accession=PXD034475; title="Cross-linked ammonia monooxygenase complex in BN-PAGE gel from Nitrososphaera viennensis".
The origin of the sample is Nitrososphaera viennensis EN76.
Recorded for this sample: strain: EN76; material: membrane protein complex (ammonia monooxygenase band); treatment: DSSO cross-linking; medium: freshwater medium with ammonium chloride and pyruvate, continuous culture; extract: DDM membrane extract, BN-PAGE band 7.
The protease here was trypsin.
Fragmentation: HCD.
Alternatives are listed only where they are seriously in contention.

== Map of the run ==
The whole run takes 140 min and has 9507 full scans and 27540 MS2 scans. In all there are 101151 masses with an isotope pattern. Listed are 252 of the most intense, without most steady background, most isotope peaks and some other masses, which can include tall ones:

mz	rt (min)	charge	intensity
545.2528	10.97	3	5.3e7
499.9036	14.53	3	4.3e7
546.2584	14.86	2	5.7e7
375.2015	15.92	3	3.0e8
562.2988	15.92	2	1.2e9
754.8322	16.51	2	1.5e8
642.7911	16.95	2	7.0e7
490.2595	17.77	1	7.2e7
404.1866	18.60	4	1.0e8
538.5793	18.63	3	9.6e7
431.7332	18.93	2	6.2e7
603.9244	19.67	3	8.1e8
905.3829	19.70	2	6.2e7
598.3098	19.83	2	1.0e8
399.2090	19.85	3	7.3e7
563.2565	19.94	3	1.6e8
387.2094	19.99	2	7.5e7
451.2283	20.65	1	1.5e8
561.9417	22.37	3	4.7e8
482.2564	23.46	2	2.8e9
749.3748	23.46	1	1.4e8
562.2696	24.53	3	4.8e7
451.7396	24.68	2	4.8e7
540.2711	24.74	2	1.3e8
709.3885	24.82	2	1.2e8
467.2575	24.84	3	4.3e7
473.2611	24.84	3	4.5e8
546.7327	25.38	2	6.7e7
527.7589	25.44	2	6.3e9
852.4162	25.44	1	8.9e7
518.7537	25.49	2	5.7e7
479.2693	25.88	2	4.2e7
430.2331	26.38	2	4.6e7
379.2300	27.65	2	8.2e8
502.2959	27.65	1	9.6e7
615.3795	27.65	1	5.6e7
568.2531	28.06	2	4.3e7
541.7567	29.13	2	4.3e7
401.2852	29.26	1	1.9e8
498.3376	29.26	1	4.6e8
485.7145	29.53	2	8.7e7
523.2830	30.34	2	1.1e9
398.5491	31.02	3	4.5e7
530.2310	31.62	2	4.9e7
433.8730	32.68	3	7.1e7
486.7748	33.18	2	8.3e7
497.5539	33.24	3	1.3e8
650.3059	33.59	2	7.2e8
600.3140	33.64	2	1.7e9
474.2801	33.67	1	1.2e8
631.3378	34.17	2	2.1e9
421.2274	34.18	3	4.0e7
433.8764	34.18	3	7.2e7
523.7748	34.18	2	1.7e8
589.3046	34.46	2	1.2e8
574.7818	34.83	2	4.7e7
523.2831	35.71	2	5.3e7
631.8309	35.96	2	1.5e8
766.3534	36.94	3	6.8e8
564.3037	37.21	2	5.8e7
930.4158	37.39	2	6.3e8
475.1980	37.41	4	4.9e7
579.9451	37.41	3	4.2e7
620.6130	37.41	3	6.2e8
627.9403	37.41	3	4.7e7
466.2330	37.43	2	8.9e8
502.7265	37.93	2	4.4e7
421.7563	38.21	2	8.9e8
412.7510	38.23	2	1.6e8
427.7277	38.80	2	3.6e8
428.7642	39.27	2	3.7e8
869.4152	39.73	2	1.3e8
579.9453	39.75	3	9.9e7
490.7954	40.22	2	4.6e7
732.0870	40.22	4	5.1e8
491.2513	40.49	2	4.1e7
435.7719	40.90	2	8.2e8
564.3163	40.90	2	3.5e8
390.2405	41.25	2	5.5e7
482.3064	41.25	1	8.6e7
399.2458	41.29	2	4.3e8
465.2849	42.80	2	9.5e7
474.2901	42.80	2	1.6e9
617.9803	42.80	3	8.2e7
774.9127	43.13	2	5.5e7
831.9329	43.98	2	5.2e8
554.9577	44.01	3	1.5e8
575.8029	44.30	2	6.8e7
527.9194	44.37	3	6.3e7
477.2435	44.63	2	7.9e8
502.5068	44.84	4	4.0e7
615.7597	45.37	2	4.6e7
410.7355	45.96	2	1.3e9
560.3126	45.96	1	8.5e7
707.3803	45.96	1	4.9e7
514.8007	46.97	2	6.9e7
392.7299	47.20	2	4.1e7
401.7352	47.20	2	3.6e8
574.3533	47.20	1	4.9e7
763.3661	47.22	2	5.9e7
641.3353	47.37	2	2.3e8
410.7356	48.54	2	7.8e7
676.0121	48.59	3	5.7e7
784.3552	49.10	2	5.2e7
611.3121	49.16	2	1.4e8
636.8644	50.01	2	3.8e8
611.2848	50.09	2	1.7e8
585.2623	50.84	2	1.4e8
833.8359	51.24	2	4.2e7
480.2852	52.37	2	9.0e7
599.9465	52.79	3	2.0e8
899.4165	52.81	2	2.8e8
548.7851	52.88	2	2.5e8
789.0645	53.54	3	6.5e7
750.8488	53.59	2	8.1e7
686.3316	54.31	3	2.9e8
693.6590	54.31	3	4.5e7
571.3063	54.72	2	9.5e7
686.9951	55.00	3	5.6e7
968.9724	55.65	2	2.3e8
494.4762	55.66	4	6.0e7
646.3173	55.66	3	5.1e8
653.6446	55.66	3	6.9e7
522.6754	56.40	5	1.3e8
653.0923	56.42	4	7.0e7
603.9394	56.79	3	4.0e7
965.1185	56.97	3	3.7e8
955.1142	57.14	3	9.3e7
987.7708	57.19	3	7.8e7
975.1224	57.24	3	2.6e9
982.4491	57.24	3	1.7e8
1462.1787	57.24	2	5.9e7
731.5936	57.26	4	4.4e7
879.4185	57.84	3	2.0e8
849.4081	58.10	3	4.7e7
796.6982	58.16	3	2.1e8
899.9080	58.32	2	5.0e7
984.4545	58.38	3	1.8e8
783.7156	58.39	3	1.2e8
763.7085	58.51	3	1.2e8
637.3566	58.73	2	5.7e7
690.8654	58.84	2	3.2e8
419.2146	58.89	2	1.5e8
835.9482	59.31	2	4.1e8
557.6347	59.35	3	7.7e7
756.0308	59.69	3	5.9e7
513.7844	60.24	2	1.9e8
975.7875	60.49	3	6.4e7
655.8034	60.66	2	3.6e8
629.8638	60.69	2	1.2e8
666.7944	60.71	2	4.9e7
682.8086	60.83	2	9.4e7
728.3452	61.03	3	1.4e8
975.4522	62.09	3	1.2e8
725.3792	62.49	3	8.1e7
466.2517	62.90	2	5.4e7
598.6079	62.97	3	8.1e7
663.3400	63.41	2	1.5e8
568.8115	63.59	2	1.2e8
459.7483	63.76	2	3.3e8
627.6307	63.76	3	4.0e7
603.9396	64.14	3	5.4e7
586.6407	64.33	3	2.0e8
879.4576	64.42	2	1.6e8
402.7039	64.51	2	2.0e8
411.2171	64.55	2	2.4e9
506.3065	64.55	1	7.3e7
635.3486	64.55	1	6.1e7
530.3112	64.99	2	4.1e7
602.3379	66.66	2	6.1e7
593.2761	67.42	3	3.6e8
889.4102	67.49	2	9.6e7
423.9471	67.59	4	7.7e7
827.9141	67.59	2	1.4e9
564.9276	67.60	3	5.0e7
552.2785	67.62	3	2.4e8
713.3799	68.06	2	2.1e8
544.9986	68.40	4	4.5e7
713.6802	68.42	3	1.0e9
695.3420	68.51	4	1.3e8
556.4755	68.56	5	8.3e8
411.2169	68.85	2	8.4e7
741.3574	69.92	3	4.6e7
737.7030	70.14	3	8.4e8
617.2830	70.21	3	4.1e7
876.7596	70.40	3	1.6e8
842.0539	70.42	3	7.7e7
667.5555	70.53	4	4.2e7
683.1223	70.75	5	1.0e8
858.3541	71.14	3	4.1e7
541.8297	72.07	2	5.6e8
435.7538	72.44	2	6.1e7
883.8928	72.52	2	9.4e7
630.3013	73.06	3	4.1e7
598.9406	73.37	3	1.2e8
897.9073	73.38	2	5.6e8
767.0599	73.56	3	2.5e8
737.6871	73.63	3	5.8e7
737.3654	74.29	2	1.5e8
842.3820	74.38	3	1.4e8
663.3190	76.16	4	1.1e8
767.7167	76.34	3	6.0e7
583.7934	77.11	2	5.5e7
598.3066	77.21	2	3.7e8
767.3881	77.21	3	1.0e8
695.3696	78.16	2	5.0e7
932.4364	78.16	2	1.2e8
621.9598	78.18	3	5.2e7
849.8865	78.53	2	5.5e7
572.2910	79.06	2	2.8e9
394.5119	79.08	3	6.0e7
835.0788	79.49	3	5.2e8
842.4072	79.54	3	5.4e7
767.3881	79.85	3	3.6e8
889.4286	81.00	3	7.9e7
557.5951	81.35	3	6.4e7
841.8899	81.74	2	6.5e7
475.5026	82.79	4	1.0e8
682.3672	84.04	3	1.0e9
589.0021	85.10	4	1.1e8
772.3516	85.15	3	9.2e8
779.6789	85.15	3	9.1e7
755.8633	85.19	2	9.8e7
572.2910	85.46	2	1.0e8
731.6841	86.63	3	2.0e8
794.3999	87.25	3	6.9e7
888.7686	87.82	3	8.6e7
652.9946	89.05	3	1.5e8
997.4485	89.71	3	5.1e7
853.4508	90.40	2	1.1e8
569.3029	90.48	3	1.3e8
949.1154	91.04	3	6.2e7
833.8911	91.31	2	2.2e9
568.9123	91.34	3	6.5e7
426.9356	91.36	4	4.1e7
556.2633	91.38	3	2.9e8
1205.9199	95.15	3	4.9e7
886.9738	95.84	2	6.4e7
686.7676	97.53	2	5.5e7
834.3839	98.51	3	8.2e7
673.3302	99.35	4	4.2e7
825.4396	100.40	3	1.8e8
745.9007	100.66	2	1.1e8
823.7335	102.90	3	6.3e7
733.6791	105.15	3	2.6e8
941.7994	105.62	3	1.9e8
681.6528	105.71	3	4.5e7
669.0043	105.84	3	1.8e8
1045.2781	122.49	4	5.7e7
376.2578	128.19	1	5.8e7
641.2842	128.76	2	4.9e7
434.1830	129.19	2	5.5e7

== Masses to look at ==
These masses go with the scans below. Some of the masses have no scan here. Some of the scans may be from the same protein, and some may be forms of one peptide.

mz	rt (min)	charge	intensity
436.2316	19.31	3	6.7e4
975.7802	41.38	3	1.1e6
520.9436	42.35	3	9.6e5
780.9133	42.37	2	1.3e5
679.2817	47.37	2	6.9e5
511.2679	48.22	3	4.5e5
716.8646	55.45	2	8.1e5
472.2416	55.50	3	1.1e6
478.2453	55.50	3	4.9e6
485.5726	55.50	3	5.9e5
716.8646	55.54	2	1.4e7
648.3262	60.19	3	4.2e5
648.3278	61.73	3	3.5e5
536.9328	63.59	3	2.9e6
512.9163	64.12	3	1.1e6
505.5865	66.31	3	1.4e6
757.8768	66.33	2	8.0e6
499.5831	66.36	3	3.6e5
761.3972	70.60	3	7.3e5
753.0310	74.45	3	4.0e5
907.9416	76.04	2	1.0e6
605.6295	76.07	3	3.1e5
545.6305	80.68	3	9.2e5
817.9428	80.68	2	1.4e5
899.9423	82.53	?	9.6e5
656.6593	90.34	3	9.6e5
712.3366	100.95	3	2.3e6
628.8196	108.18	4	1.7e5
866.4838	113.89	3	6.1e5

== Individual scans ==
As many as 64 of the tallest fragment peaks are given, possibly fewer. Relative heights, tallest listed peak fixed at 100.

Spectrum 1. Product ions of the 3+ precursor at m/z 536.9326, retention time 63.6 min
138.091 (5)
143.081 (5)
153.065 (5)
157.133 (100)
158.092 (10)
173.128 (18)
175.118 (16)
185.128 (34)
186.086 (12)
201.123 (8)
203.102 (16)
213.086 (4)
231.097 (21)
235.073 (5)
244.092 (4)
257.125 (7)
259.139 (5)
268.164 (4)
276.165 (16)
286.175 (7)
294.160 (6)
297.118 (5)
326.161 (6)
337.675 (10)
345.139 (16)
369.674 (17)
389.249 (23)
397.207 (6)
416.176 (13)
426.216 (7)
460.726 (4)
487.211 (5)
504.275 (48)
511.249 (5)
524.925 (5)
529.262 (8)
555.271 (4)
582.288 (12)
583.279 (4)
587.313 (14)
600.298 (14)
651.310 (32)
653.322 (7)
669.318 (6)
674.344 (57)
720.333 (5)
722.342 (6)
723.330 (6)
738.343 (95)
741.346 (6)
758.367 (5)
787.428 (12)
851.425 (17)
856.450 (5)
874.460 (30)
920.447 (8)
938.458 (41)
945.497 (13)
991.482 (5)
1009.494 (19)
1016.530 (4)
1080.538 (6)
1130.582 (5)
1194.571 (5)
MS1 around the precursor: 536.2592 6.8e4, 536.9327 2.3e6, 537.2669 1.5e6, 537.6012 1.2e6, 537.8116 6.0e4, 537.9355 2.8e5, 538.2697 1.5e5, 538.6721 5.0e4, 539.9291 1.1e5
Fragment matches:
143.08 → internal-AA
157.13 → a2
158.09 → y1-NH3
173.13 → internal-SL-CO
175.12 → y1
185.13 → b2
186.09 → internal-NA
201.12 → internal-SL
203.10 → internal-TE-CO
213.09 → internal-TE-H2O
231.10 → internal-TE
235.07 → internal-SM[+15.9949]
244.09 → internal-EN
257.13 → internal-NAA
259.14 → y2-NH3
268.16 → b3-H2O
276.17 → y2
286.18 → b3
294.16 → y5-CH4SO^2
326.16 → y5^2
337.68 → y6-CH4SO^2
345.14 → internal-TEN
369.67 → y6^2
389.25 → y3
397.21 → b4-H2O
416.18 → internal-TENA
426.22 → y7^2
460.73 → y8-H2O^2
504.28 → y4
511.25 → b5-H2O
529.26 → b5
582.29 → b6-H2O
587.31 → y5-CH4SO
600.30 → b6
651.31 → y5
653.32 → b7-H2O
674.34 → y6-CH4SO
720.33 → y6-H2O
738.34 → y6
758.37 → b8
787.43 → y7-CH4SO
851.43 → y7
874.46 → y8-CH4SO
920.45 → y8-H2O
938.46 → y8
945.50 → y9-CH4SO
991.48 → y9-H2O
1009.49 → y9
1016.53 → y10-CH4SO
1080.54 → y10
1130.58 → y11-CH4SO
1194.57 → y11
First choice: ALTENAASLSM[+15.9949]DLTR
How sure: 99%

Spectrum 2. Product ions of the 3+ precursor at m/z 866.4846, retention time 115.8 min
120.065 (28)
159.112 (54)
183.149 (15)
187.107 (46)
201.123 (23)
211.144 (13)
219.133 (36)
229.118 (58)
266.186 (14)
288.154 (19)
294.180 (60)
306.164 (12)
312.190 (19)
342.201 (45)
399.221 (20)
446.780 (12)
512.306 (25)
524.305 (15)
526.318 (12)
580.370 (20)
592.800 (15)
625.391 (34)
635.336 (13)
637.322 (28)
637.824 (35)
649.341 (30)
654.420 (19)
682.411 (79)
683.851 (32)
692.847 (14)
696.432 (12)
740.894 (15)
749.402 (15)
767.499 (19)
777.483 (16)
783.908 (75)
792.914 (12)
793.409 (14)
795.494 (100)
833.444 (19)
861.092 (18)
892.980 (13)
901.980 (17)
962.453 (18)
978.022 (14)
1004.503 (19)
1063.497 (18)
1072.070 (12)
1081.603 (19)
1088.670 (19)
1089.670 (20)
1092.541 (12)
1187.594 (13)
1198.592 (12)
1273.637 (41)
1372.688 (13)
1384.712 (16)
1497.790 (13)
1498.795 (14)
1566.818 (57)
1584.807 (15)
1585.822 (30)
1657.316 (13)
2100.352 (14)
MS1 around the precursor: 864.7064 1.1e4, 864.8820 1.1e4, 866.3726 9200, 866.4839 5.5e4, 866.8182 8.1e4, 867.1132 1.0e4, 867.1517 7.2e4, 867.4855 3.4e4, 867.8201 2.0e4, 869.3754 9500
Fragment matches: nothing assigned
First choice: unassigned

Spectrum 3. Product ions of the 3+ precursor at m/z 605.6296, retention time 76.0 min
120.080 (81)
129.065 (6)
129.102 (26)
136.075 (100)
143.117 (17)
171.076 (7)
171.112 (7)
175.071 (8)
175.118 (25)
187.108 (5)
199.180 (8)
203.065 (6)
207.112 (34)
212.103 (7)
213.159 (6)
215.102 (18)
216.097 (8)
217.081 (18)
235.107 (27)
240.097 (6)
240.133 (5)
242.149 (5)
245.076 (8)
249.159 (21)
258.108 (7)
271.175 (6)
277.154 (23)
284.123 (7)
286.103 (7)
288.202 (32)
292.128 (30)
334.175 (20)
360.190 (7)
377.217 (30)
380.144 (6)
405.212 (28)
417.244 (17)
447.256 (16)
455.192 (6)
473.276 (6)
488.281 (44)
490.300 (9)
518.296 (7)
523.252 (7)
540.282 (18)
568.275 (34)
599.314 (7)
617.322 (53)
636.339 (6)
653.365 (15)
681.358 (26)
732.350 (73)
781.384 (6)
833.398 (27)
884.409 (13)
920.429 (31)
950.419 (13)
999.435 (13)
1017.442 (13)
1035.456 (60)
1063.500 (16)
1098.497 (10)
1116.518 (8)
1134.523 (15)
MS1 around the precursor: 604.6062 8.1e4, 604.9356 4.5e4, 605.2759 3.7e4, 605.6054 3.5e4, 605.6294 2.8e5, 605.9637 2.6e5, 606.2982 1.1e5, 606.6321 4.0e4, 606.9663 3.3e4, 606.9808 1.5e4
Fragment matches:
129.07 → internal-AG
136.08 → imm(Y)
143.12 → internal-GI-CO
171.11 → internal-GI
175.07 → internal-DS-CO
175.12 → y1
187.11 → internal-VD-CO
203.07 → internal-DS
207.11 → a2
213.16 → internal-IV
215.10 → internal-VD
217.08 → internal-TD
235.11 → b2
242.15 → internal-AGI
245.08 → internal-DE
249.16 → internal-IY-CO
271.18 → y2-NH3
277.15 → internal-IY
288.20 → y2
292.13 → b3
334.18 → internal-GIY
377.22 → a4
405.21 → b4
417.24 → y3
447.26 → internal-GIYI
488.28 → y4
540.28 → a5
568.28 → b5
599.31 → y5-H2O
617.32 → y5
653.37 → a6
681.36 → b6
732.35 → y6
833.40 → y7
920.43 → y8
1017.44 → y9-H2O
1035.46 → y9
1116.52 → y10-H2O
1134.52 → y10
First choice: YAGIYIVDSTDEAEIR
How sure: 99%

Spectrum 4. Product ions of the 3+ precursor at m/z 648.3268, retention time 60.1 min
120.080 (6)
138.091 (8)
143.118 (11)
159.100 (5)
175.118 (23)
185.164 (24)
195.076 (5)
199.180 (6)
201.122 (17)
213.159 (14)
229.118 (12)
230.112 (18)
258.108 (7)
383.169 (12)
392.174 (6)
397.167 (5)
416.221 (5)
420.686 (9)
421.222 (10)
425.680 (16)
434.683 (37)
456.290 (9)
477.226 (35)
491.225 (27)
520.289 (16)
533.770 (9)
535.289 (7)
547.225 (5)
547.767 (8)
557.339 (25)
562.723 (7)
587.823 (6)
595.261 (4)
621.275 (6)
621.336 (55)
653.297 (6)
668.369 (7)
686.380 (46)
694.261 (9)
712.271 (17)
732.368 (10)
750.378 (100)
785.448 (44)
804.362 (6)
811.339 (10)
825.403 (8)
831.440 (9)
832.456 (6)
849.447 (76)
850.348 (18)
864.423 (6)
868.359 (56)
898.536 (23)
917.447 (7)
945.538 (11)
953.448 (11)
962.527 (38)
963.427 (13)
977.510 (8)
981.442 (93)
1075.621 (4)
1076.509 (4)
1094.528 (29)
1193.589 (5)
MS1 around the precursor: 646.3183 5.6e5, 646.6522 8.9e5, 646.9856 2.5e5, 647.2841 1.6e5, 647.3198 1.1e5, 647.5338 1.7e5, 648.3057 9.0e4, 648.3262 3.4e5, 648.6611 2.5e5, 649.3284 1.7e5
Fragment matches:
175.12 → y1
185.16 → internal-IV-CO
201.12 → internal-TV
213.16 → internal-IV
229.12 → internal-VE
397.17 → b8-H2O^2
416.22 → y7-H2O^2
421.22 → y3
425.68 → b9-H2O^2
434.68 → b9^2
456.29 → y4-CH4SO
491.23 → b10^2
520.29 → y4
547.23 → b6-H2O
547.77 → b11^2
557.34 → y5-CH4SO
595.26 → internal-PHGGM[+15.9949]V
621.34 → y5
686.38 → y6-CH4SO
694.26 → b7-H2O
712.27 → b7
732.37 → y6-H2O
750.38 → y6
785.45 → y7-CH4SO
804.36 → b9-CH4SO
811.34 → b8
831.44 → y7-H2O
849.45 → y7
850.35 → b9-H2O
868.36 → b9
898.54 → y8-CH4SO
917.45 → b10-CH4SO
953.45 → a10
962.53 → y8
963.43 → b10-H2O
981.44 → b10
1075.62 → y9
1076.51 → b11-H2O
1094.53 → b11
1193.59 → b12
First choice: ESPHGGM[+15.9949]VGIIVETVM[+15.9949]VR
How sure: 99%

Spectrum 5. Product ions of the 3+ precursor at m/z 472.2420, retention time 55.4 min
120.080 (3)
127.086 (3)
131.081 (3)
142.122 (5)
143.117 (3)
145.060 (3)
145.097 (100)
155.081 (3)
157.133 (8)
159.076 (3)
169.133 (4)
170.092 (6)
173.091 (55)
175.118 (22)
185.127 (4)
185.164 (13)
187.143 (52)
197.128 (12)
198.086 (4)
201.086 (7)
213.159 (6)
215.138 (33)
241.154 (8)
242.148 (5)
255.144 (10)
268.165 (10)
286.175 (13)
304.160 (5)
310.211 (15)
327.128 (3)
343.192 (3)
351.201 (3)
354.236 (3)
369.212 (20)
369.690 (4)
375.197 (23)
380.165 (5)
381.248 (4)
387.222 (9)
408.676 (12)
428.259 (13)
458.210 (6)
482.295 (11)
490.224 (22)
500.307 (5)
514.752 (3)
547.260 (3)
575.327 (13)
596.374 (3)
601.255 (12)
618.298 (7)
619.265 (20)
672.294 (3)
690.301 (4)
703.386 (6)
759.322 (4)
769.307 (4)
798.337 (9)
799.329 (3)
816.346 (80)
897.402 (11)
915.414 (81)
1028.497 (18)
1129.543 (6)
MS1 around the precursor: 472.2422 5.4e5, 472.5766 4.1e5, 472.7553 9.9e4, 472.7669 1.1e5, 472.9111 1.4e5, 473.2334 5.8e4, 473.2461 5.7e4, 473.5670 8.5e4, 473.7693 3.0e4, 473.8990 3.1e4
Fragment matches:
145.10 → a2
155.08 → b2-H2O
157.13 → internal-AL-CO
173.09 → b2
175.12 → y1
185.13 → internal-AL
185.16 → internal-IV-CO
187.14 → internal-LT-CO
197.13 → internal-LT-H2O
198.09 → internal-GS[-18.0106]A
201.09 → internal-AE
213.16 → internal-IV
215.14 → internal-LT
268.17 → b3-H2O
286.18 → b3
304.16 → y2
327.13 → internal-GS[-18.0106]AE
369.21 → b4-H2O
375.20 → y3
380.17 → y7^2
387.22 → b4
408.68 → y8^2
458.21 → y9^2
482.30 → b5-H2O
490.22 → y4
500.31 → b5
514.75 → y10^2
601.26 → y5-H2O
619.27 → y5
672.29 → y6-H2O
690.30 → y6
759.32 → y7
798.34 → y8-H2O
816.35 → y8
897.40 → y9-H2O
915.41 → y9
1028.50 → y10
1129.54 → y11
First choice: TALTIVGS[-18.0106]AEDAER
How sure: 90%

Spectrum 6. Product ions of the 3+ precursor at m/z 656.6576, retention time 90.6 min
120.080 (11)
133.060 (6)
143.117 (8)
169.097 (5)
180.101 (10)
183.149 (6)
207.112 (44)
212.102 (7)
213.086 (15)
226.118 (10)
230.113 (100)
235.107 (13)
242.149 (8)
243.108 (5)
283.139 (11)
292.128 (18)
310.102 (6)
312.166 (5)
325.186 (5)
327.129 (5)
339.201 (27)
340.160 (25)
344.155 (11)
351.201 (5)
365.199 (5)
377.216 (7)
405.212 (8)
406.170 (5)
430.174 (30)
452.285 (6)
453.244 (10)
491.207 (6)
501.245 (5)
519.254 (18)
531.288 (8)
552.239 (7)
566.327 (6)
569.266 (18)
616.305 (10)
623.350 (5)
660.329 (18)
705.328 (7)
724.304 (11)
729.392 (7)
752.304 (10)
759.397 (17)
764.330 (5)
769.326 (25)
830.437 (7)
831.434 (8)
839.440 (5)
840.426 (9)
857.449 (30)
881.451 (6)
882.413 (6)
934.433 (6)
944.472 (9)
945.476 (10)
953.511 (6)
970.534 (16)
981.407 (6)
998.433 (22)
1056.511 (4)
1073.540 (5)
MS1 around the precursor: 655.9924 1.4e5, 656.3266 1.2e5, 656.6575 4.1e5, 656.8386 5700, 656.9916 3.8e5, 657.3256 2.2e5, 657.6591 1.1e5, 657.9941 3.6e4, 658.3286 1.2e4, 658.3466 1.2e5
Fragment matches:
120.08 → imm(F)
133.06 → y1
169.10 → internal-PA
207.11 → a2
212.10 → y2-H2O
213.09 → y2-NH3
226.12 → internal-PQ
230.11 → y2
235.11 → b2
242.15 → internal-LQ
243.11 → internal-QN
283.14 → internal-PAN
292.13 → b3
325.19 → internal-INP
327.13 → y3-NH3
339.20 → internal-PLQ
340.16 → internal-PQN
344.16 → y3
377.22 → a4
405.21 → b4
430.17 → internal-PANM[+15.9949]
452.29 → internal-PLQI
453.24 → internal-NPLQ
501.25 → b5-H2O
519.25 → b5
552.24 → y5-NH3
569.27 → y5
616.31 → b6
729.39 → b7
839.44 → b8-H2O
840.43 → b8-NH3
857.45 → b8
934.43 → y9-CH4SO
953.51 → b9-NH3
970.53 → b9
981.41 → y9-NH3
998.43 → y9
First choice: SFGINPLQIPANM[+15.9949]PQNPN
How sure: 90%
Alternative assignments: SFGINPLQIP[+15.9949]ANMPQNPN, probability 5%
Too few site-determining ions to place the modification firmly.

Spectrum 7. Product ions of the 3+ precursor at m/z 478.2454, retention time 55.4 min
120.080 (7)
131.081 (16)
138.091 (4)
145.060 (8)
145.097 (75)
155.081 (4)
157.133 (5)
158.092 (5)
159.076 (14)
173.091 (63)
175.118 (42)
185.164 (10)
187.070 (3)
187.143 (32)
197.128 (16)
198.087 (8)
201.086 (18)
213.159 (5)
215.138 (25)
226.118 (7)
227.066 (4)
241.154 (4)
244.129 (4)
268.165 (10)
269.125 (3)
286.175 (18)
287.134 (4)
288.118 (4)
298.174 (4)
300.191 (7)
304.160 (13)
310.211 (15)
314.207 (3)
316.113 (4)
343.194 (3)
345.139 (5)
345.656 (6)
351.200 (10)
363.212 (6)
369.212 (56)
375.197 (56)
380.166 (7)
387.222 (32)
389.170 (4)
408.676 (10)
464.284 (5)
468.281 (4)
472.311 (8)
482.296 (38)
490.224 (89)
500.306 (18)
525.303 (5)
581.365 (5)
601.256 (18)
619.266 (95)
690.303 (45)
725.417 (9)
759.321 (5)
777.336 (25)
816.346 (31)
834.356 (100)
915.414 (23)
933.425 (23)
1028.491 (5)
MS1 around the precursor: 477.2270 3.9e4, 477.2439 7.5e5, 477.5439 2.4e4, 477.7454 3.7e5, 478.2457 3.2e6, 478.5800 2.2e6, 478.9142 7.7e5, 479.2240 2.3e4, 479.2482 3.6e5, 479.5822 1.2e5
Compared with scan 5, this peptide measures about 18.01 Da heavier. The peaks in common include that scan's b4, b5, y1, y2, y3, y4, y5 and y6. Shifted by that mass, divided by the ion's charge: scan 5's y7 to 777.34, y7^2 to 389.17, y8 to 834.36, y9 to 933.43.
Fragment matches:
131.08 → internal-SA-CO
145.06 → internal-GS
145.10 → a2
155.08 → b2-H2O
158.09 → y1-NH3
159.08 → internal-SA
173.09 → b2
175.12 → y1
185.16 → internal-IV-CO
187.07 → internal-DA
187.14 → internal-LT-CO
197.13 → internal-LT-H2O
201.09 → internal-AE
213.16 → internal-IV
215.14 → internal-LT
226.12 → internal-VGS-H2O
244.13 → internal-VGS
268.17 → b3-H2O
286.18 → b3
287.13 → y2-NH3
288.12 → internal-SAE
304.16 → y2
314.21 → internal-TIV
316.11 → internal-AED
345.14 → internal-GSAE
345.66 → y6^2
369.21 → b4-H2O
375.20 → y3
380.17 → y7-H2O^2
387.22 → b4
389.17 → y7^2
408.68 → y8-H2O^2
472.31 → a5
482.30 → b5-H2O
490.22 → y4
500.31 → b5
581.37 → b6-H2O
601.26 → y5-H2O
619.27 → y5
690.30 → y6
725.42 → b8-H2O
759.32 → y7-H2O
777.34 → y7
816.35 → y8-H2O
834.36 → y8
915.41 → y9-H2O
933.43 → y9
1028.49 → y10-H2O
First choice: TALTIVGSAEDAER
How sure: 99%

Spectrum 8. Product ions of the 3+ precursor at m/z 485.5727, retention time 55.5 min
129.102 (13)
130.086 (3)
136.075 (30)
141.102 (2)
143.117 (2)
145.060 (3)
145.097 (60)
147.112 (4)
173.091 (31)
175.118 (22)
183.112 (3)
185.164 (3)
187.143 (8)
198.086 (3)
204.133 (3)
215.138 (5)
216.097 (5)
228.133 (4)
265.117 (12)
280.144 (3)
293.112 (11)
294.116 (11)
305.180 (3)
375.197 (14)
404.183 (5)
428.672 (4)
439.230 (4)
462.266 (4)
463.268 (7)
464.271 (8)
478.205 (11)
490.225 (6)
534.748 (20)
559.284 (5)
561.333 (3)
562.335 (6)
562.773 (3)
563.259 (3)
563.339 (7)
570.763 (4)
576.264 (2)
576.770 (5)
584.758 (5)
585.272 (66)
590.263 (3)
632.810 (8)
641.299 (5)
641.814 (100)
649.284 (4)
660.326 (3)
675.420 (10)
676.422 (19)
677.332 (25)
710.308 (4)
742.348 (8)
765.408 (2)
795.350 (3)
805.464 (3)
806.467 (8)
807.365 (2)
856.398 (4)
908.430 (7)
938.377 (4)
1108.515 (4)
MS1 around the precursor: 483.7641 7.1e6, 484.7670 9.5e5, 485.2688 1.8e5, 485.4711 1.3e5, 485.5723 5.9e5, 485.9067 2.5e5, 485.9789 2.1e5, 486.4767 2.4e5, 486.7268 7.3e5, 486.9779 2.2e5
Against scan 7, the neutral mass is about 21.98 Da heavier. Shared peaks include scan 7's b2, y1, y3 and y4.
Fragment matches:
145.06 → internal-GS
145.10 → a2
173.09 → b2
175.12 → y1
187.14 → internal-LT-CO
198.09 → internal-GSA-H2O
215.14 → internal-LT
216.10 → internal-GSA
375.20 → y3
428.67 → y8^2
478.21 → y9^2
490.23 → y4
534.75 → y10^2
576.26 → y11-H2O^2
585.27 → y11^2
632.81 → y12-H2O^2
641.81 → y12^2
677.33 → y13^2
938.38 → y9-NH3
First choice: TALTIVGSAEDAER with a sodium ion in place of a proton (+21.982 Da) (unlocalised)
How sure: 90%

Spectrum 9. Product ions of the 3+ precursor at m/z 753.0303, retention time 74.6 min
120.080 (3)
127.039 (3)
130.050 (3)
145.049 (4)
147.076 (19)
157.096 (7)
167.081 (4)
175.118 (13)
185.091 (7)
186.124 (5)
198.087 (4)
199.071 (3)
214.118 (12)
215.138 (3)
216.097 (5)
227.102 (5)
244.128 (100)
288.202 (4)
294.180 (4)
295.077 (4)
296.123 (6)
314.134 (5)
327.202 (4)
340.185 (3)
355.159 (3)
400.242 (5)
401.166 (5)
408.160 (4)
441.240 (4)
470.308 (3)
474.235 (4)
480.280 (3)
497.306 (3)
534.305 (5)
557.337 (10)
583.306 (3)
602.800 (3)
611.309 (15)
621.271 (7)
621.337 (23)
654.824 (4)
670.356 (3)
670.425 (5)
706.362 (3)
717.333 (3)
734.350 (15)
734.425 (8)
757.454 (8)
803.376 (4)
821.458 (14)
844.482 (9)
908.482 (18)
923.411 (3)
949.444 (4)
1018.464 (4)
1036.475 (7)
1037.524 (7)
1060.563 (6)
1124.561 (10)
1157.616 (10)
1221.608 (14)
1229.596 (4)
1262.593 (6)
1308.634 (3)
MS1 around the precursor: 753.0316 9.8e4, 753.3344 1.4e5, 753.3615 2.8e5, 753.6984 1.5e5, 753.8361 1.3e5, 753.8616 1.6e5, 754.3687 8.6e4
Fragment matches:
157.10 → internal-SP-CO
167.08 → internal-SP-H2O
175.12 → y1
185.09 → internal-SP
186.12 → a2
198.09 → internal-SQ-H2O
214.12 → b2
216.10 → internal-SQ
288.20 → y2
295.08 → internal-M[+31.9898]M
296.12 → internal-PSE-H2O
314.13 → internal-PSE
327.20 → b3
401.17 → internal-SPSE
408.16 → internal-IM[+31.9898]M
470.31 → y4-CH4SO
534.31 → y4
557.34 → y5-CH4SO
602.80 → y11-NH3^2
611.31 → y11^2
621.27 → b5
621.34 → y5
654.82 → y12^2
670.43 → y6-CH4SO
706.36 → a6
717.33 → b6-NH3
734.35 → b6
734.43 → y6
757.45 → y7-CH4SO
803.38 → b7-H2O
821.46 → y7
844.48 → y8-CH4SO
908.48 → y8
949.44 → b8
1018.46 → b9-H2O
1036.48 → b9
1037.52 → y9
1060.56 → y10-CH4SO
1124.56 → y10
1157.62 → y11-CH4SO
1221.61 → y11
1308.63 → y12
First choice: VNIM[+31.9898]MISQSPSESSISM[+15.9949]VLR
How sure: 45%
Alternative assignments: VNIMM[+31.9898]ISQSPSESSISM[+15.9949]VLR, probability 45%
Too few site-determining ions to place the modification firmly.

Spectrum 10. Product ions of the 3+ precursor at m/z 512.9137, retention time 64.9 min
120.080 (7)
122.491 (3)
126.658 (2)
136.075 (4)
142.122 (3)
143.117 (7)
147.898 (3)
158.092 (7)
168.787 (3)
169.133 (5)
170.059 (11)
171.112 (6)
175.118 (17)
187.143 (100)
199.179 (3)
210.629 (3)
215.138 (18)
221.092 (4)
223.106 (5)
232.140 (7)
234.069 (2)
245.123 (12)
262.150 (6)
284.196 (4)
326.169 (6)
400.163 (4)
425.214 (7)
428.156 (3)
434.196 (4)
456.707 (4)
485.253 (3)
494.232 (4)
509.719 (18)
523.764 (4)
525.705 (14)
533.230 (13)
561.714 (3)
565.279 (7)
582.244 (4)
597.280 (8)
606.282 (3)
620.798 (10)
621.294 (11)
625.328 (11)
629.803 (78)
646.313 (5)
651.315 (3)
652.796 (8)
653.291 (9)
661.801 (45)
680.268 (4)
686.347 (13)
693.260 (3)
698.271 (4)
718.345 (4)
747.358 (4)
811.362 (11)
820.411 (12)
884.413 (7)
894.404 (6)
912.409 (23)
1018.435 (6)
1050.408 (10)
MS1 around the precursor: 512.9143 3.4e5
Fragment matches: nothing assigned
First choice: none found

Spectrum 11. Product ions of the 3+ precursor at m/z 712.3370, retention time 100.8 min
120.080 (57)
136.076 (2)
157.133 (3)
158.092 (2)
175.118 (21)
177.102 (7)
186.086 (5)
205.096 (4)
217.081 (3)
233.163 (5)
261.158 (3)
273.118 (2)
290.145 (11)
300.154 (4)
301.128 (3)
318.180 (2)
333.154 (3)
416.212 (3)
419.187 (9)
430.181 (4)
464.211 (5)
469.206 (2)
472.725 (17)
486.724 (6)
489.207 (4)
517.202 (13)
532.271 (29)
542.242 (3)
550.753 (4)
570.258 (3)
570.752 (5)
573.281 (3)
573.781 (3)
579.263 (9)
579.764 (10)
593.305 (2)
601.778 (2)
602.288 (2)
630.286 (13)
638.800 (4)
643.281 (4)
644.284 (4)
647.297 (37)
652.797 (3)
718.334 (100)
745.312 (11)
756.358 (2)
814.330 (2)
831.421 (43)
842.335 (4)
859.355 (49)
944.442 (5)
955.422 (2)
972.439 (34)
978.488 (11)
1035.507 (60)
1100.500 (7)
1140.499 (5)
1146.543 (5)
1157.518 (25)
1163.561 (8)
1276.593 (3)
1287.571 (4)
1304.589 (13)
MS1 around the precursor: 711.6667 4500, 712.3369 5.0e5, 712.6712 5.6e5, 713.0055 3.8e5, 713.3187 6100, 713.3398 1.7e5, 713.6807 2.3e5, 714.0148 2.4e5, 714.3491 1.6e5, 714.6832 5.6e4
Fragment matches:
120.08 → imm(F)
136.08 → imm(Y)
158.09 → y1-NH3
175.12 → y1
177.10 → internal-GF-CO
186.09 → internal-QG
205.10 → internal-GF
217.08 → b2
233.16 → internal-FI-CO
261.16 → internal-FI
273.12 → y2-NH3
290.15 → y2
300.15 → internal-IAD
301.13 → internal-YH
318.18 → internal-GFI
333.15 → internal-QGF
416.21 → y7^2
419.19 → y3
430.18 → b7^2
486.72 → b8^2
489.21 → a4
517.20 → b4
532.27 → y4
542.24 → b9-NH3^2
550.75 → b9^2
570.26 → b10-H2O^2
570.75 → b10-NH3^2
573.28 → y10-H2O^2
573.78 → y10-H2O^2 isotope
579.26 → b10^2
579.76 → b10^2 isotope
602.29 → a5
630.29 → b5
644.28 → b11-NH3^2
647.30 → y5
652.80 → b11^2
718.33 → y6
745.31 → b6
831.42 → y7
842.34 → b7-NH3
859.36 → b7
944.44 → a8
972.44 → b8
978.49 → y8
1035.51 → y9
1100.50 → b9
1140.50 → b10-NH3
1146.54 → y10-NH3
1157.52 → b10
1163.56 → y10
1276.59 → a11
1287.57 → b11-NH3
1304.59 → b11
First choice: TDYHIDNIQGFIADLEDR
How sure: 99%

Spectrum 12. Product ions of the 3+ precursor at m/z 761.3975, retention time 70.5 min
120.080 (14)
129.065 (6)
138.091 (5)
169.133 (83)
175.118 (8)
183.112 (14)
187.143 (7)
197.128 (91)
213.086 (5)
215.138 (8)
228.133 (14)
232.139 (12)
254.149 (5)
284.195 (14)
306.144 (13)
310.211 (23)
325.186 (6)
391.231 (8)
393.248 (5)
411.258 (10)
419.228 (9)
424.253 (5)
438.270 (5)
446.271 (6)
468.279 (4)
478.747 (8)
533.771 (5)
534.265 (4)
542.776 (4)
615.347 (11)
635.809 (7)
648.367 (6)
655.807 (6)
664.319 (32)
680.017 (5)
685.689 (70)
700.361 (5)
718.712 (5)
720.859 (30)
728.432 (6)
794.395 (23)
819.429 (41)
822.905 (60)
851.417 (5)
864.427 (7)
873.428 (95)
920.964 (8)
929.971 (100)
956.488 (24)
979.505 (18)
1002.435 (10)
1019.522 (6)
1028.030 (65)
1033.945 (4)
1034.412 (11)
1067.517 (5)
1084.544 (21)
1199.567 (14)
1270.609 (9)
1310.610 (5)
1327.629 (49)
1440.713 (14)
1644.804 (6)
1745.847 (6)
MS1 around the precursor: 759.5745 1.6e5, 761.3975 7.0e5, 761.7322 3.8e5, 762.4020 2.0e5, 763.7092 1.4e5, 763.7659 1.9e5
Fragment matches:
120.08 → imm(F)
129.07 → b2
169.13 → internal-VP-CO
175.12 → y1
187.14 → internal-IT-CO
197.13 → internal-VP
215.14 → internal-IT
228.13 → b3
232.14 → y2
306.14 → internal-TGF
310.21 → internal-PVI
325.19 → b4
411.26 → internal-PVIT
419.23 → internal-ITGF
424.25 → b5
446.27 → y4
468.28 → internal-PVITG
478.75 → y9^2
533.77 → y10-H2O^2
534.27 → y10-NH3^2
542.78 → y10^2
615.35 → internal-PVITGF
635.81 → y12^2
648.37 → y6
655.81 → y13-NH3^2
664.32 → y13^2
685.69 → y20^3
718.71 → y21^3
720.86 → y14^2
794.40 → y15^2
819.43 → y8
822.91 → y16^2
864.43 → y17-H2O^2
873.43 → y17^2
920.96 → y18-H2O^2
929.97 → y18^2
956.49 → y9
979.51 → y19^2
1019.52 → y20-NH3^2
1028.03 → y20^2
1067.52 → y10-NH3
1084.54 → y10
1199.57 → y11
1270.61 → y12
1310.61 → y13-NH3
1327.63 → y13
1440.71 → y14
1644.80 → y16
1745.85 → y17
First choice: GAVPVITGFIGADQHGNTTTIGR
How sure: 99%

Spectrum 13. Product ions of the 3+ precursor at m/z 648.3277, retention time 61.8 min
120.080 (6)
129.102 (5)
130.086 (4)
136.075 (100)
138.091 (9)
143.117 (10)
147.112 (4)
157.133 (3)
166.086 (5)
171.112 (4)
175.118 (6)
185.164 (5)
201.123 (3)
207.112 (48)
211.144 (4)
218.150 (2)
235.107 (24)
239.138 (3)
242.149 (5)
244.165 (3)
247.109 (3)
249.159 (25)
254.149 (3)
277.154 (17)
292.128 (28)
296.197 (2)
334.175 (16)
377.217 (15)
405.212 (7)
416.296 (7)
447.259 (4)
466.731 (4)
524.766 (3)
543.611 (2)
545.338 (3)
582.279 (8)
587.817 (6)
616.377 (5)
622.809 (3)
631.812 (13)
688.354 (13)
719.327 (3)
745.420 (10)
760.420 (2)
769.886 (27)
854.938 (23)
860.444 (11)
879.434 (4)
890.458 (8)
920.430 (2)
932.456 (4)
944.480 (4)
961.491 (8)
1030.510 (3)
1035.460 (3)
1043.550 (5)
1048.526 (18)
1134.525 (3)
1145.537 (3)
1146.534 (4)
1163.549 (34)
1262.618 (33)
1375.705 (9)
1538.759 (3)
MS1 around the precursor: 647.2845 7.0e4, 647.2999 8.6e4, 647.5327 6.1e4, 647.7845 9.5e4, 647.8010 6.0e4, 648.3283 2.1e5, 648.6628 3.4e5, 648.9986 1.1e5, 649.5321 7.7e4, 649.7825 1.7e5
Against scan 3, this peptide measures about 128.09 Da heavier. Shared peaks include that scan's b2, b3 and b4. Shifted by that mass: that scan's y2 to 416.30 (y3 here), y3 to 545.34 (y4 here), y4 to 616.38 (y5 here), y5 to 745.42 (y6 here), y6 to 860.44 (y7 here).
Fragment matches:
129.10 → y1-H2O
130.09 → y1-NH3
136.08 → imm(Y)
143.12 → internal-GI-CO
147.11 → y1
171.11 → internal-GI
207.11 → a2
235.11 → b2
242.15 → internal-AGI
249.16 → internal-IY-CO
277.15 → internal-IY
292.13 → b3
334.18 → internal-GIY
377.22 → a4
405.21 → b4
416.30 → y3
447.26 → internal-GIYI
524.77 → y9^2
545.34 → y4
582.28 → y10^2
616.38 → y5
622.81 → y11-H2O^2
631.81 → y11^2
688.35 → y12^2
745.42 → y6
769.89 → y13^2
854.94 → y15^2
860.44 → y7
890.46 → y16^2
961.49 → y8
1030.51 → y9-H2O
1048.53 → y9
1145.54 → y10-H2O
1146.53 → y10-H2O isotope
1163.55 → y10
1262.62 → y11
1375.71 → y12
1538.76 → y13
First choice: YAGIYIVDSTDEAEIRK
How sure: 99%

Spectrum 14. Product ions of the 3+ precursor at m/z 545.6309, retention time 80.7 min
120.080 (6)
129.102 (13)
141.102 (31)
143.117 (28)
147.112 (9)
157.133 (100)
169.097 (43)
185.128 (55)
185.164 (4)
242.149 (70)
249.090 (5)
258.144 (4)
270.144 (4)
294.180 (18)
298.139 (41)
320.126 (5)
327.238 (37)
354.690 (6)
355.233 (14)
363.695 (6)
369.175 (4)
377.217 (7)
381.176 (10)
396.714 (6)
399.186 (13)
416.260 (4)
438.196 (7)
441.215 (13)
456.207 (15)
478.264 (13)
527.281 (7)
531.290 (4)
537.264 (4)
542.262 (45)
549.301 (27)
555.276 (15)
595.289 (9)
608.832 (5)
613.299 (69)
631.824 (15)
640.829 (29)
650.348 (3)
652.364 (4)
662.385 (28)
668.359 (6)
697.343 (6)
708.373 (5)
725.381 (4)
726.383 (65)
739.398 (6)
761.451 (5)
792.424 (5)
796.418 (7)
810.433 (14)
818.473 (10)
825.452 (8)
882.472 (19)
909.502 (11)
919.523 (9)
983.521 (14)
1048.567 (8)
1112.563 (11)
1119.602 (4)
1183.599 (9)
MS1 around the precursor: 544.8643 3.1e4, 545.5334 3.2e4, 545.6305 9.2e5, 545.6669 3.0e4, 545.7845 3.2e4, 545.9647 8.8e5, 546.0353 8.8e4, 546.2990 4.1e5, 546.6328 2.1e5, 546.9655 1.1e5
Fragment matches:
120.08 → imm(F)
129.10 → y1-H2O
141.10 → internal-PA-CO
147.11 → y1
157.13 → a2
169.10 → internal-PA
185.13 → b2
242.15 → b3
249.09 → internal-TM[+15.9949]
258.14 → internal-TGV
294.18 → y2
298.14 → internal-PAE
320.13 → internal-ATM[+15.9949]
327.24 → a4
354.69 → y6-H2O^2
355.23 → b4
363.70 → y6^2
377.22 → y3-CH4SO
399.19 → internal-PAET
441.22 → y3
456.21 → internal-PAETG
478.26 → y4-CH4SO
542.26 → y4
549.30 → y5-CH4SO
555.28 → internal-PAETGV
595.29 → y5-H2O
608.83 → y12-CH4SO^2
613.30 → y5
631.82 → y12-H2O^2
640.83 → y12^2
652.36 → b7
662.39 → y6-CH4SO
708.37 → y6-H2O
726.38 → y6
761.45 → y7-CH4SO
792.42 → b9-H2O
810.43 → b9
818.47 → y8-CH4SO
825.45 → y7
882.47 → y8
909.50 → b10
919.52 → y9-CH4SO
983.52 → y9
1048.57 → y10-CH4SO
1112.56 → y10
1119.60 → y11-CH4SO
1183.60 → y11
First choice: ALGIPAETGVLATM[+15.9949]FK
How sure: 99%

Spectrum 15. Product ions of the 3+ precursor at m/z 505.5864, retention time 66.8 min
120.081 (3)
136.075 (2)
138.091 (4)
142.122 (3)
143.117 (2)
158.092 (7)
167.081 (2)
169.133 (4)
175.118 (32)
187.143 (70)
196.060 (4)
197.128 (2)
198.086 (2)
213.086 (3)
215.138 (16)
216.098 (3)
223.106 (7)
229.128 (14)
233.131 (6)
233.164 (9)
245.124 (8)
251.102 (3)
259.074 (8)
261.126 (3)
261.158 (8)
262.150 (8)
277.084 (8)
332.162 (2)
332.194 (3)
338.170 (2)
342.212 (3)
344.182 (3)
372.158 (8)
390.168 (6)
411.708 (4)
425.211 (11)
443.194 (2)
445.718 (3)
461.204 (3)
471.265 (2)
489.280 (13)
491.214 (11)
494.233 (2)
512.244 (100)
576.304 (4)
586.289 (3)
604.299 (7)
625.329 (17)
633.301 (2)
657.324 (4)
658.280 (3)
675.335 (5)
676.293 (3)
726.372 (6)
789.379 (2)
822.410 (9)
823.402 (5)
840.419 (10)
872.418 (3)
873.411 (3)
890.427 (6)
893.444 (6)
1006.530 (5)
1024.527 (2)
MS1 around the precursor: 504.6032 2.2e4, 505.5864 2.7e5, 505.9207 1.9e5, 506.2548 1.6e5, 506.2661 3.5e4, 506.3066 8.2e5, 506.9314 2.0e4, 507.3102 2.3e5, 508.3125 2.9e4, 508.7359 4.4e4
Fragment matches:
136.08 → imm(Y)
158.09 → y1-NH3
175.12 → y1
187.14 → a2
197.13 → b2-H2O
198.09 → internal-NT-H2O
215.14 → b2
216.10 → internal-NT
223.11 → internal-SY-CO
233.13 → internal-M[+15.9949]L-CO
245.12 → y2-NH3
251.10 → internal-SY
259.07 → internal-EM[+15.9949]-H2O
261.13 → internal-M[+15.9949]L
262.15 → y2
277.08 → internal-EM[+15.9949]
332.16 → internal-M[+15.9949]LA
344.18 → b3
372.16 → internal-IEM[+15.9949]-H2O
390.17 → internal-IEM[+15.9949]
411.71 → y7-H2O^2
425.21 → y3
461.20 → internal-EM[+15.9949]LA
491.21 → b4
494.23 → y4-H2O
512.24 → y4
576.30 → a5
586.29 → y10^2
604.30 → b5
625.33 → y5
657.32 → b6-H2O
675.34 → b6
726.37 → y6
789.38 → b7
822.41 → y7-H2O
840.42 → y7
872.42 → b8-H2O
890.43 → b8
893.44 → y8-H2O
1006.53 → y9-H2O
First choice: TIEM[+15.9949]LANTISYSR
How sure: 99%

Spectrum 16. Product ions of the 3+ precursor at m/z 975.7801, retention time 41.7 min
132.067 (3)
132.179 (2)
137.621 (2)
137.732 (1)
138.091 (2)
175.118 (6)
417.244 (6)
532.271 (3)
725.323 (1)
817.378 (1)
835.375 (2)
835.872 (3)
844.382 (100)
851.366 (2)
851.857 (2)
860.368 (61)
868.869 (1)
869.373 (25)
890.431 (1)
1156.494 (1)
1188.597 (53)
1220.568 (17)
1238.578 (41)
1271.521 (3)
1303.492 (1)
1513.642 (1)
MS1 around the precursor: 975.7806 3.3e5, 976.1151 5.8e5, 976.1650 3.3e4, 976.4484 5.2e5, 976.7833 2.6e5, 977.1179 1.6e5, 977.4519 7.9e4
Fragment matches: nothing assigned
First choice: no peptide assigned

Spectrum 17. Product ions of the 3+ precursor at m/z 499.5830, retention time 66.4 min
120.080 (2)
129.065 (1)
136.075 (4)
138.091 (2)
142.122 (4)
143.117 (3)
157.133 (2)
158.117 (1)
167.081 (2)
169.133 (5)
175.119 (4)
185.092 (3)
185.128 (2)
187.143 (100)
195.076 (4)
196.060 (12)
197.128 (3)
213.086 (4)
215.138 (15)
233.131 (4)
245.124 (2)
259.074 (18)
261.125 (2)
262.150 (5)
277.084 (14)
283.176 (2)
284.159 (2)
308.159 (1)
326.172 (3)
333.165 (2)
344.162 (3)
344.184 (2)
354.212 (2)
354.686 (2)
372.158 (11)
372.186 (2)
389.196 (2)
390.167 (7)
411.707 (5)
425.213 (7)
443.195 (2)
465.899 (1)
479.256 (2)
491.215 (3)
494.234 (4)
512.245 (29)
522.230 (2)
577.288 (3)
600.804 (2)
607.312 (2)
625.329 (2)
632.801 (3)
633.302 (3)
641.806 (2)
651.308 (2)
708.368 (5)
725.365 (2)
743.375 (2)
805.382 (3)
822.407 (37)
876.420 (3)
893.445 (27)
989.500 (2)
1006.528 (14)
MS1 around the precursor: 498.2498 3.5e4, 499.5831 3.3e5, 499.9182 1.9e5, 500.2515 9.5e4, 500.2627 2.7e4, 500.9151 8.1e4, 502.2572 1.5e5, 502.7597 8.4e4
Against scan 15, the neutral mass is about 18.01 Da lighter. Recurring here: that scan's b2, b3, b4, y1, y2, y3, y4 and y5. Shifted by that mass, divided by the ion's charge: scan 15's y6 to 708.37, y7 to 822.41, y10^2 to 577.29.
Fragment matches:
136.08 → imm(Y)
157.13 → internal-LA-CO
175.12 → y1
185.13 → internal-LA
187.14 → a2
197.13 → b2-H2O
215.14 → b2
233.13 → internal-M[+15.9949]L-CO
245.12 → y2-NH3
259.07 → internal-EM[+15.9949]-H2O
261.13 → internal-M[+15.9949]L
262.15 → y2
277.08 → internal-EM[+15.9949]
284.16 → internal-T[-18.0106]IS
326.17 → b3-H2O
344.18 → b3
354.69 → y6^2
372.16 → internal-IEM[+15.9949]-H2O
390.17 → internal-IEM[+15.9949]
411.71 → y7^2
425.21 → y3
465.90 → y12^3
491.22 → b4
494.23 → y4-H2O
512.25 → y4
577.29 → y10^2
607.31 → y5-H2O
625.33 → y5
632.80 → y11-H2O^2
633.30 → y11-H2O^2 isotope
641.81 → y11^2
708.37 → y6
805.38 → y7-NH3
822.41 → y7
876.42 → y8-NH3
893.45 → y8
989.50 → y9-NH3
1006.53 → y9
First choice: TIEM[+15.9949]LANT[-18.0106]ISYSR
How sure: 90%

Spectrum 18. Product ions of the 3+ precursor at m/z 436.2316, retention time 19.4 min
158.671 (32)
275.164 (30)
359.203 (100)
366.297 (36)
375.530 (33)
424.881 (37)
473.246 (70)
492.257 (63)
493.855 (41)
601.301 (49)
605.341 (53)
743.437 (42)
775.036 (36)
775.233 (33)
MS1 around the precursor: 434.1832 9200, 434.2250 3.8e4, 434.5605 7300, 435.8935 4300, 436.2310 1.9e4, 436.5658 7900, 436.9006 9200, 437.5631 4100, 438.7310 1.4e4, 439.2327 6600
Fragment matches:
359.20 → y3
473.25 → y4
492.26 → b5
601.30 → y5
605.34 → b6
First choice: HPGTVITQNPSR
How sure: 90%

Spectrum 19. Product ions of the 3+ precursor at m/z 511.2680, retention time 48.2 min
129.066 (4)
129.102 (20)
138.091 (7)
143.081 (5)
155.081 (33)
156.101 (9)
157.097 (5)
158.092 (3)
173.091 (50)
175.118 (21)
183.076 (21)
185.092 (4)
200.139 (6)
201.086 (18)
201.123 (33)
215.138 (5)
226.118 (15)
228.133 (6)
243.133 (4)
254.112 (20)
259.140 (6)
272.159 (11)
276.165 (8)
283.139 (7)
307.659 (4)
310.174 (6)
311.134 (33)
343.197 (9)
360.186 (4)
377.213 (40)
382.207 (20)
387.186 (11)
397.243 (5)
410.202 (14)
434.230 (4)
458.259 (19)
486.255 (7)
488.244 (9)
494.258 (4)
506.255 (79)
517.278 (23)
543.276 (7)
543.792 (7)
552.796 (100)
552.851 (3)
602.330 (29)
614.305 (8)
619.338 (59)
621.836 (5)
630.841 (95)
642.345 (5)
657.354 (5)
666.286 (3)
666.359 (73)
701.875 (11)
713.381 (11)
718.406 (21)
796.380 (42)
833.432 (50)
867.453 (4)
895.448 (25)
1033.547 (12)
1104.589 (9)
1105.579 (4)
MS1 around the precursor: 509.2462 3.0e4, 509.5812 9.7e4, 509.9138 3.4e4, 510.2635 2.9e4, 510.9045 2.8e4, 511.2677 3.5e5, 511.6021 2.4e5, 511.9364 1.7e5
Fragment matches:
129.07 → internal-AG
129.10 → internal-GV-CO
143.08 → internal-AA
157.10 → internal-GV
158.09 → y1-NH3
173.09 → a2
175.12 → y1
183.08 → b2-H2O
201.09 → b2
215.14 → internal-LE-CO
228.13 → internal-AGV
243.13 → internal-LE
254.11 → b3-H2O
259.14 → y2-NH3
272.16 → internal-AK[+72.0211]
276.17 → y2
310.17 → y5^2
311.13 → b4-H2O
360.19 → y3-NH3
377.21 → y3
387.19 → internal-AK[+72.0211]D
410.20 → b5-H2O
486.26 → internal-VAK[+72.0211]D
488.24 → y4-H2O
506.26 → y4
517.28 → y8^2
543.79 → y9-H2O^2
552.80 → y9^2
602.33 → y10^2
619.34 → y5
621.84 → y11-H2O^2
630.84 → y11^2
657.35 → y12-H2O^2
666.36 → y12^2
701.88 → y13^2
718.41 → y6
796.38 → b8-H2O
833.43 → y7
895.45 → b9-H2O
1033.55 → y8
1104.59 → y9
First choice: EAAGVAK[+72.0211]DVLETTR
How sure: 40%
Alternative assignments: something else, probability 60%

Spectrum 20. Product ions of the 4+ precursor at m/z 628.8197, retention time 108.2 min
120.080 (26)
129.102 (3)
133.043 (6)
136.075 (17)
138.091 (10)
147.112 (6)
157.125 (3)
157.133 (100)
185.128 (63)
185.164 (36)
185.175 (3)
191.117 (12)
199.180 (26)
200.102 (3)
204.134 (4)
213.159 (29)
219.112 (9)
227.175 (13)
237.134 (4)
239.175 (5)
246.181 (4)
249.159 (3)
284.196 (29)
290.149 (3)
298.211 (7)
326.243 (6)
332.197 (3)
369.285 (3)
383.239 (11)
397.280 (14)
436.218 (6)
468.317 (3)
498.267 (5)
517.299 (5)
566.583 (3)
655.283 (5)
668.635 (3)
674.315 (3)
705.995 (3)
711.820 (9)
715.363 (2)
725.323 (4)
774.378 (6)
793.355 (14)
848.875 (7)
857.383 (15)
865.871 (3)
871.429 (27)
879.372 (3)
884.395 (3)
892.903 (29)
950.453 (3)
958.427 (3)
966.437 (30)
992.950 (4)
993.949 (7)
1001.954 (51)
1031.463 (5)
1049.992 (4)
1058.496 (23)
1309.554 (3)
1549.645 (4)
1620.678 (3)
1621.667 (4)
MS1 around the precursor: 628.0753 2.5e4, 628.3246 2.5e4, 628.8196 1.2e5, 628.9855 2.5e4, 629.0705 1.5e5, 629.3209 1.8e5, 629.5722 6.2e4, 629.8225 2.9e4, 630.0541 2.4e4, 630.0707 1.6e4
Fragment matches: nothing assigned
First choice: no confident match

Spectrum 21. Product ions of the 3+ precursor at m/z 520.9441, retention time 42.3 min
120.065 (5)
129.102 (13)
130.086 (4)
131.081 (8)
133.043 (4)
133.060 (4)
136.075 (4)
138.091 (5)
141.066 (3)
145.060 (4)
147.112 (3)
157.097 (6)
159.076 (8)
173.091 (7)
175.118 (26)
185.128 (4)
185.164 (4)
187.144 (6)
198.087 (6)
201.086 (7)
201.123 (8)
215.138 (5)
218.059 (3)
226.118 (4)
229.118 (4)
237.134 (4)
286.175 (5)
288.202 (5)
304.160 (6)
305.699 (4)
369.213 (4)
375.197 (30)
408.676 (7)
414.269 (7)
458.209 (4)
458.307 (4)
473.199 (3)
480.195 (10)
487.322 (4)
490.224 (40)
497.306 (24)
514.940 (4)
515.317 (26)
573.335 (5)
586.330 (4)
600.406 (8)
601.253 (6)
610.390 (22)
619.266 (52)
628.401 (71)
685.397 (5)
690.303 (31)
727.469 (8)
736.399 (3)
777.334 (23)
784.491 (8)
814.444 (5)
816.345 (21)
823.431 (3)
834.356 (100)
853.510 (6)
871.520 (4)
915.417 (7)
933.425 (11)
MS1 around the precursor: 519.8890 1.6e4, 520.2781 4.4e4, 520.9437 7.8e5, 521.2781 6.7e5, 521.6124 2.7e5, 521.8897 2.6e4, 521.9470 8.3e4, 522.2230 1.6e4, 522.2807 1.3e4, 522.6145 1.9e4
Compared with scan 7, the neutral mass is about 128.10 Da heavier. Shared peaks include scan 7's y2, y3, y4, y5, y6, y7, y8 and y9. Shifted by that mass: that scan's b3 to 414.27 (b4 here), b4 to 515.32 (b5 here), b5 to 628.40 (b6 here).
Fragment matches:
129.10 → internal-VG-CO
131.08 → internal-SA-CO
141.07 → internal-SA-H2O
145.06 → internal-GS
157.10 → internal-VG
159.08 → internal-SA
173.09 → internal-TA
175.12 → y1
185.13 → internal-AL
187.14 → internal-LT-CO
201.09 → internal-AE
215.14 → internal-LT
286.18 → internal-TAL
304.16 → y2
305.70 → b6-H2O^2
375.20 → y3
408.68 → y8-H2O^2
414.27 → b4
458.21 → y9-H2O^2
473.20 → y4-NH3
487.32 → a5
490.22 → y4
497.31 → b5-H2O
514.94 → parent-H2O^3
515.32 → b5
600.41 → a6
601.25 → y5-H2O
610.39 → b6-H2O
619.27 → y5
628.40 → b6
690.30 → y6
727.47 → b7
777.33 → y7
784.49 → b8
816.35 → y8-H2O
834.36 → y8
853.51 → b9-H2O
871.52 → b9
915.42 → y9-H2O
933.43 → y9
First choice: KTALTIVGSAEDAER
How sure: 99%

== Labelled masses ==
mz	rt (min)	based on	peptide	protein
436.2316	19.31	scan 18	HPGTVITQNPSR	thrA
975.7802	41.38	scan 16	unassigned	-
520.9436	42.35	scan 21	KTALTIVGSAEDAER	atpI
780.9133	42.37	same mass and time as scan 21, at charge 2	KTALTIVGSAEDAER	atpI
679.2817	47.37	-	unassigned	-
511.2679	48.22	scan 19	EAAGVAK[+72.0211]DVLETTR (only a guess)	atpI, if the peptide is right
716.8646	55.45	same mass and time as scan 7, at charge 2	TALTIVGSAEDAER	atpI
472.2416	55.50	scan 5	TALTIVGS[-18.0106]AEDAER	atpI
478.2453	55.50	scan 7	TALTIVGSAEDAER	atpI
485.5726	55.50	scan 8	TALTIVGSAEDAER + a sodium ion in place of a proton (+21.982 Da) (site open)	atpI
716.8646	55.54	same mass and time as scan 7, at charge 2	TALTIVGSAEDAER	atpI
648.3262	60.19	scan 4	ESPHGGM[+15.9949]VGIIVETVM[+15.9949]VR	atpI
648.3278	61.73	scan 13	YAGIYIVDSTDEAEIRK	atpI
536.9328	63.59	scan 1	ALTENAASLSM[+15.9949]DLTR	atpI
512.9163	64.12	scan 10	unassigned	-
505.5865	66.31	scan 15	TIEM[+15.9949]LANTISYSR	atpI
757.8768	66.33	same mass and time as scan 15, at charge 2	TIEM[+15.9949]LANTISYSR	atpI
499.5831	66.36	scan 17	TIEM[+15.9949]LANT[-18.0106]ISYSR	atpI
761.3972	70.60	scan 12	GAVPVITGFIGADQHGNTTTIGR	thrA
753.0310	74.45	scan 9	VNIM[+31.9898]MISQSPSESSISM[+15.9949]VLR (site uncertain)	thrA
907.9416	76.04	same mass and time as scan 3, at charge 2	YAGIYIVDSTDEAEIR	atpI
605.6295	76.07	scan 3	YAGIYIVDSTDEAEIR	atpI
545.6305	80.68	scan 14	ALGIPAETGVLATM[+15.9949]FK	atpI
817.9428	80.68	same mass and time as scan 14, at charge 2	ALGIPAETGVLATM[+15.9949]FK	atpI
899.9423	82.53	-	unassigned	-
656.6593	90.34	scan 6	SFGINPLQIPANM[+15.9949]PQNPN (site uncertain)	atpI
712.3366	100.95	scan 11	TDYHIDNIQGFIADLEDR	atpI
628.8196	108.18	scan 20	unassigned	-
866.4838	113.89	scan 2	unassigned	-

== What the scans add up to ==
- Scans 1, 3, 4, 5, 6, 7, 8, 11, 13, 14, 15, 17 and 21: 10 peptides of A-type ATP synthase subunit I (atpI, A0A060HN12). These scans cover residues 72-87, 94-111, 141-155, 163-179, 195-209, 216-233 and 589-619 of its 711 residues. Scan 19 may belong here too.
- Scans 9, 12 and 18: 3 peptides of Aspartokinase (thrA, A0A060HPC4). These scans cover residues 188-210, 296-307 and 351-370 of its 469 residues.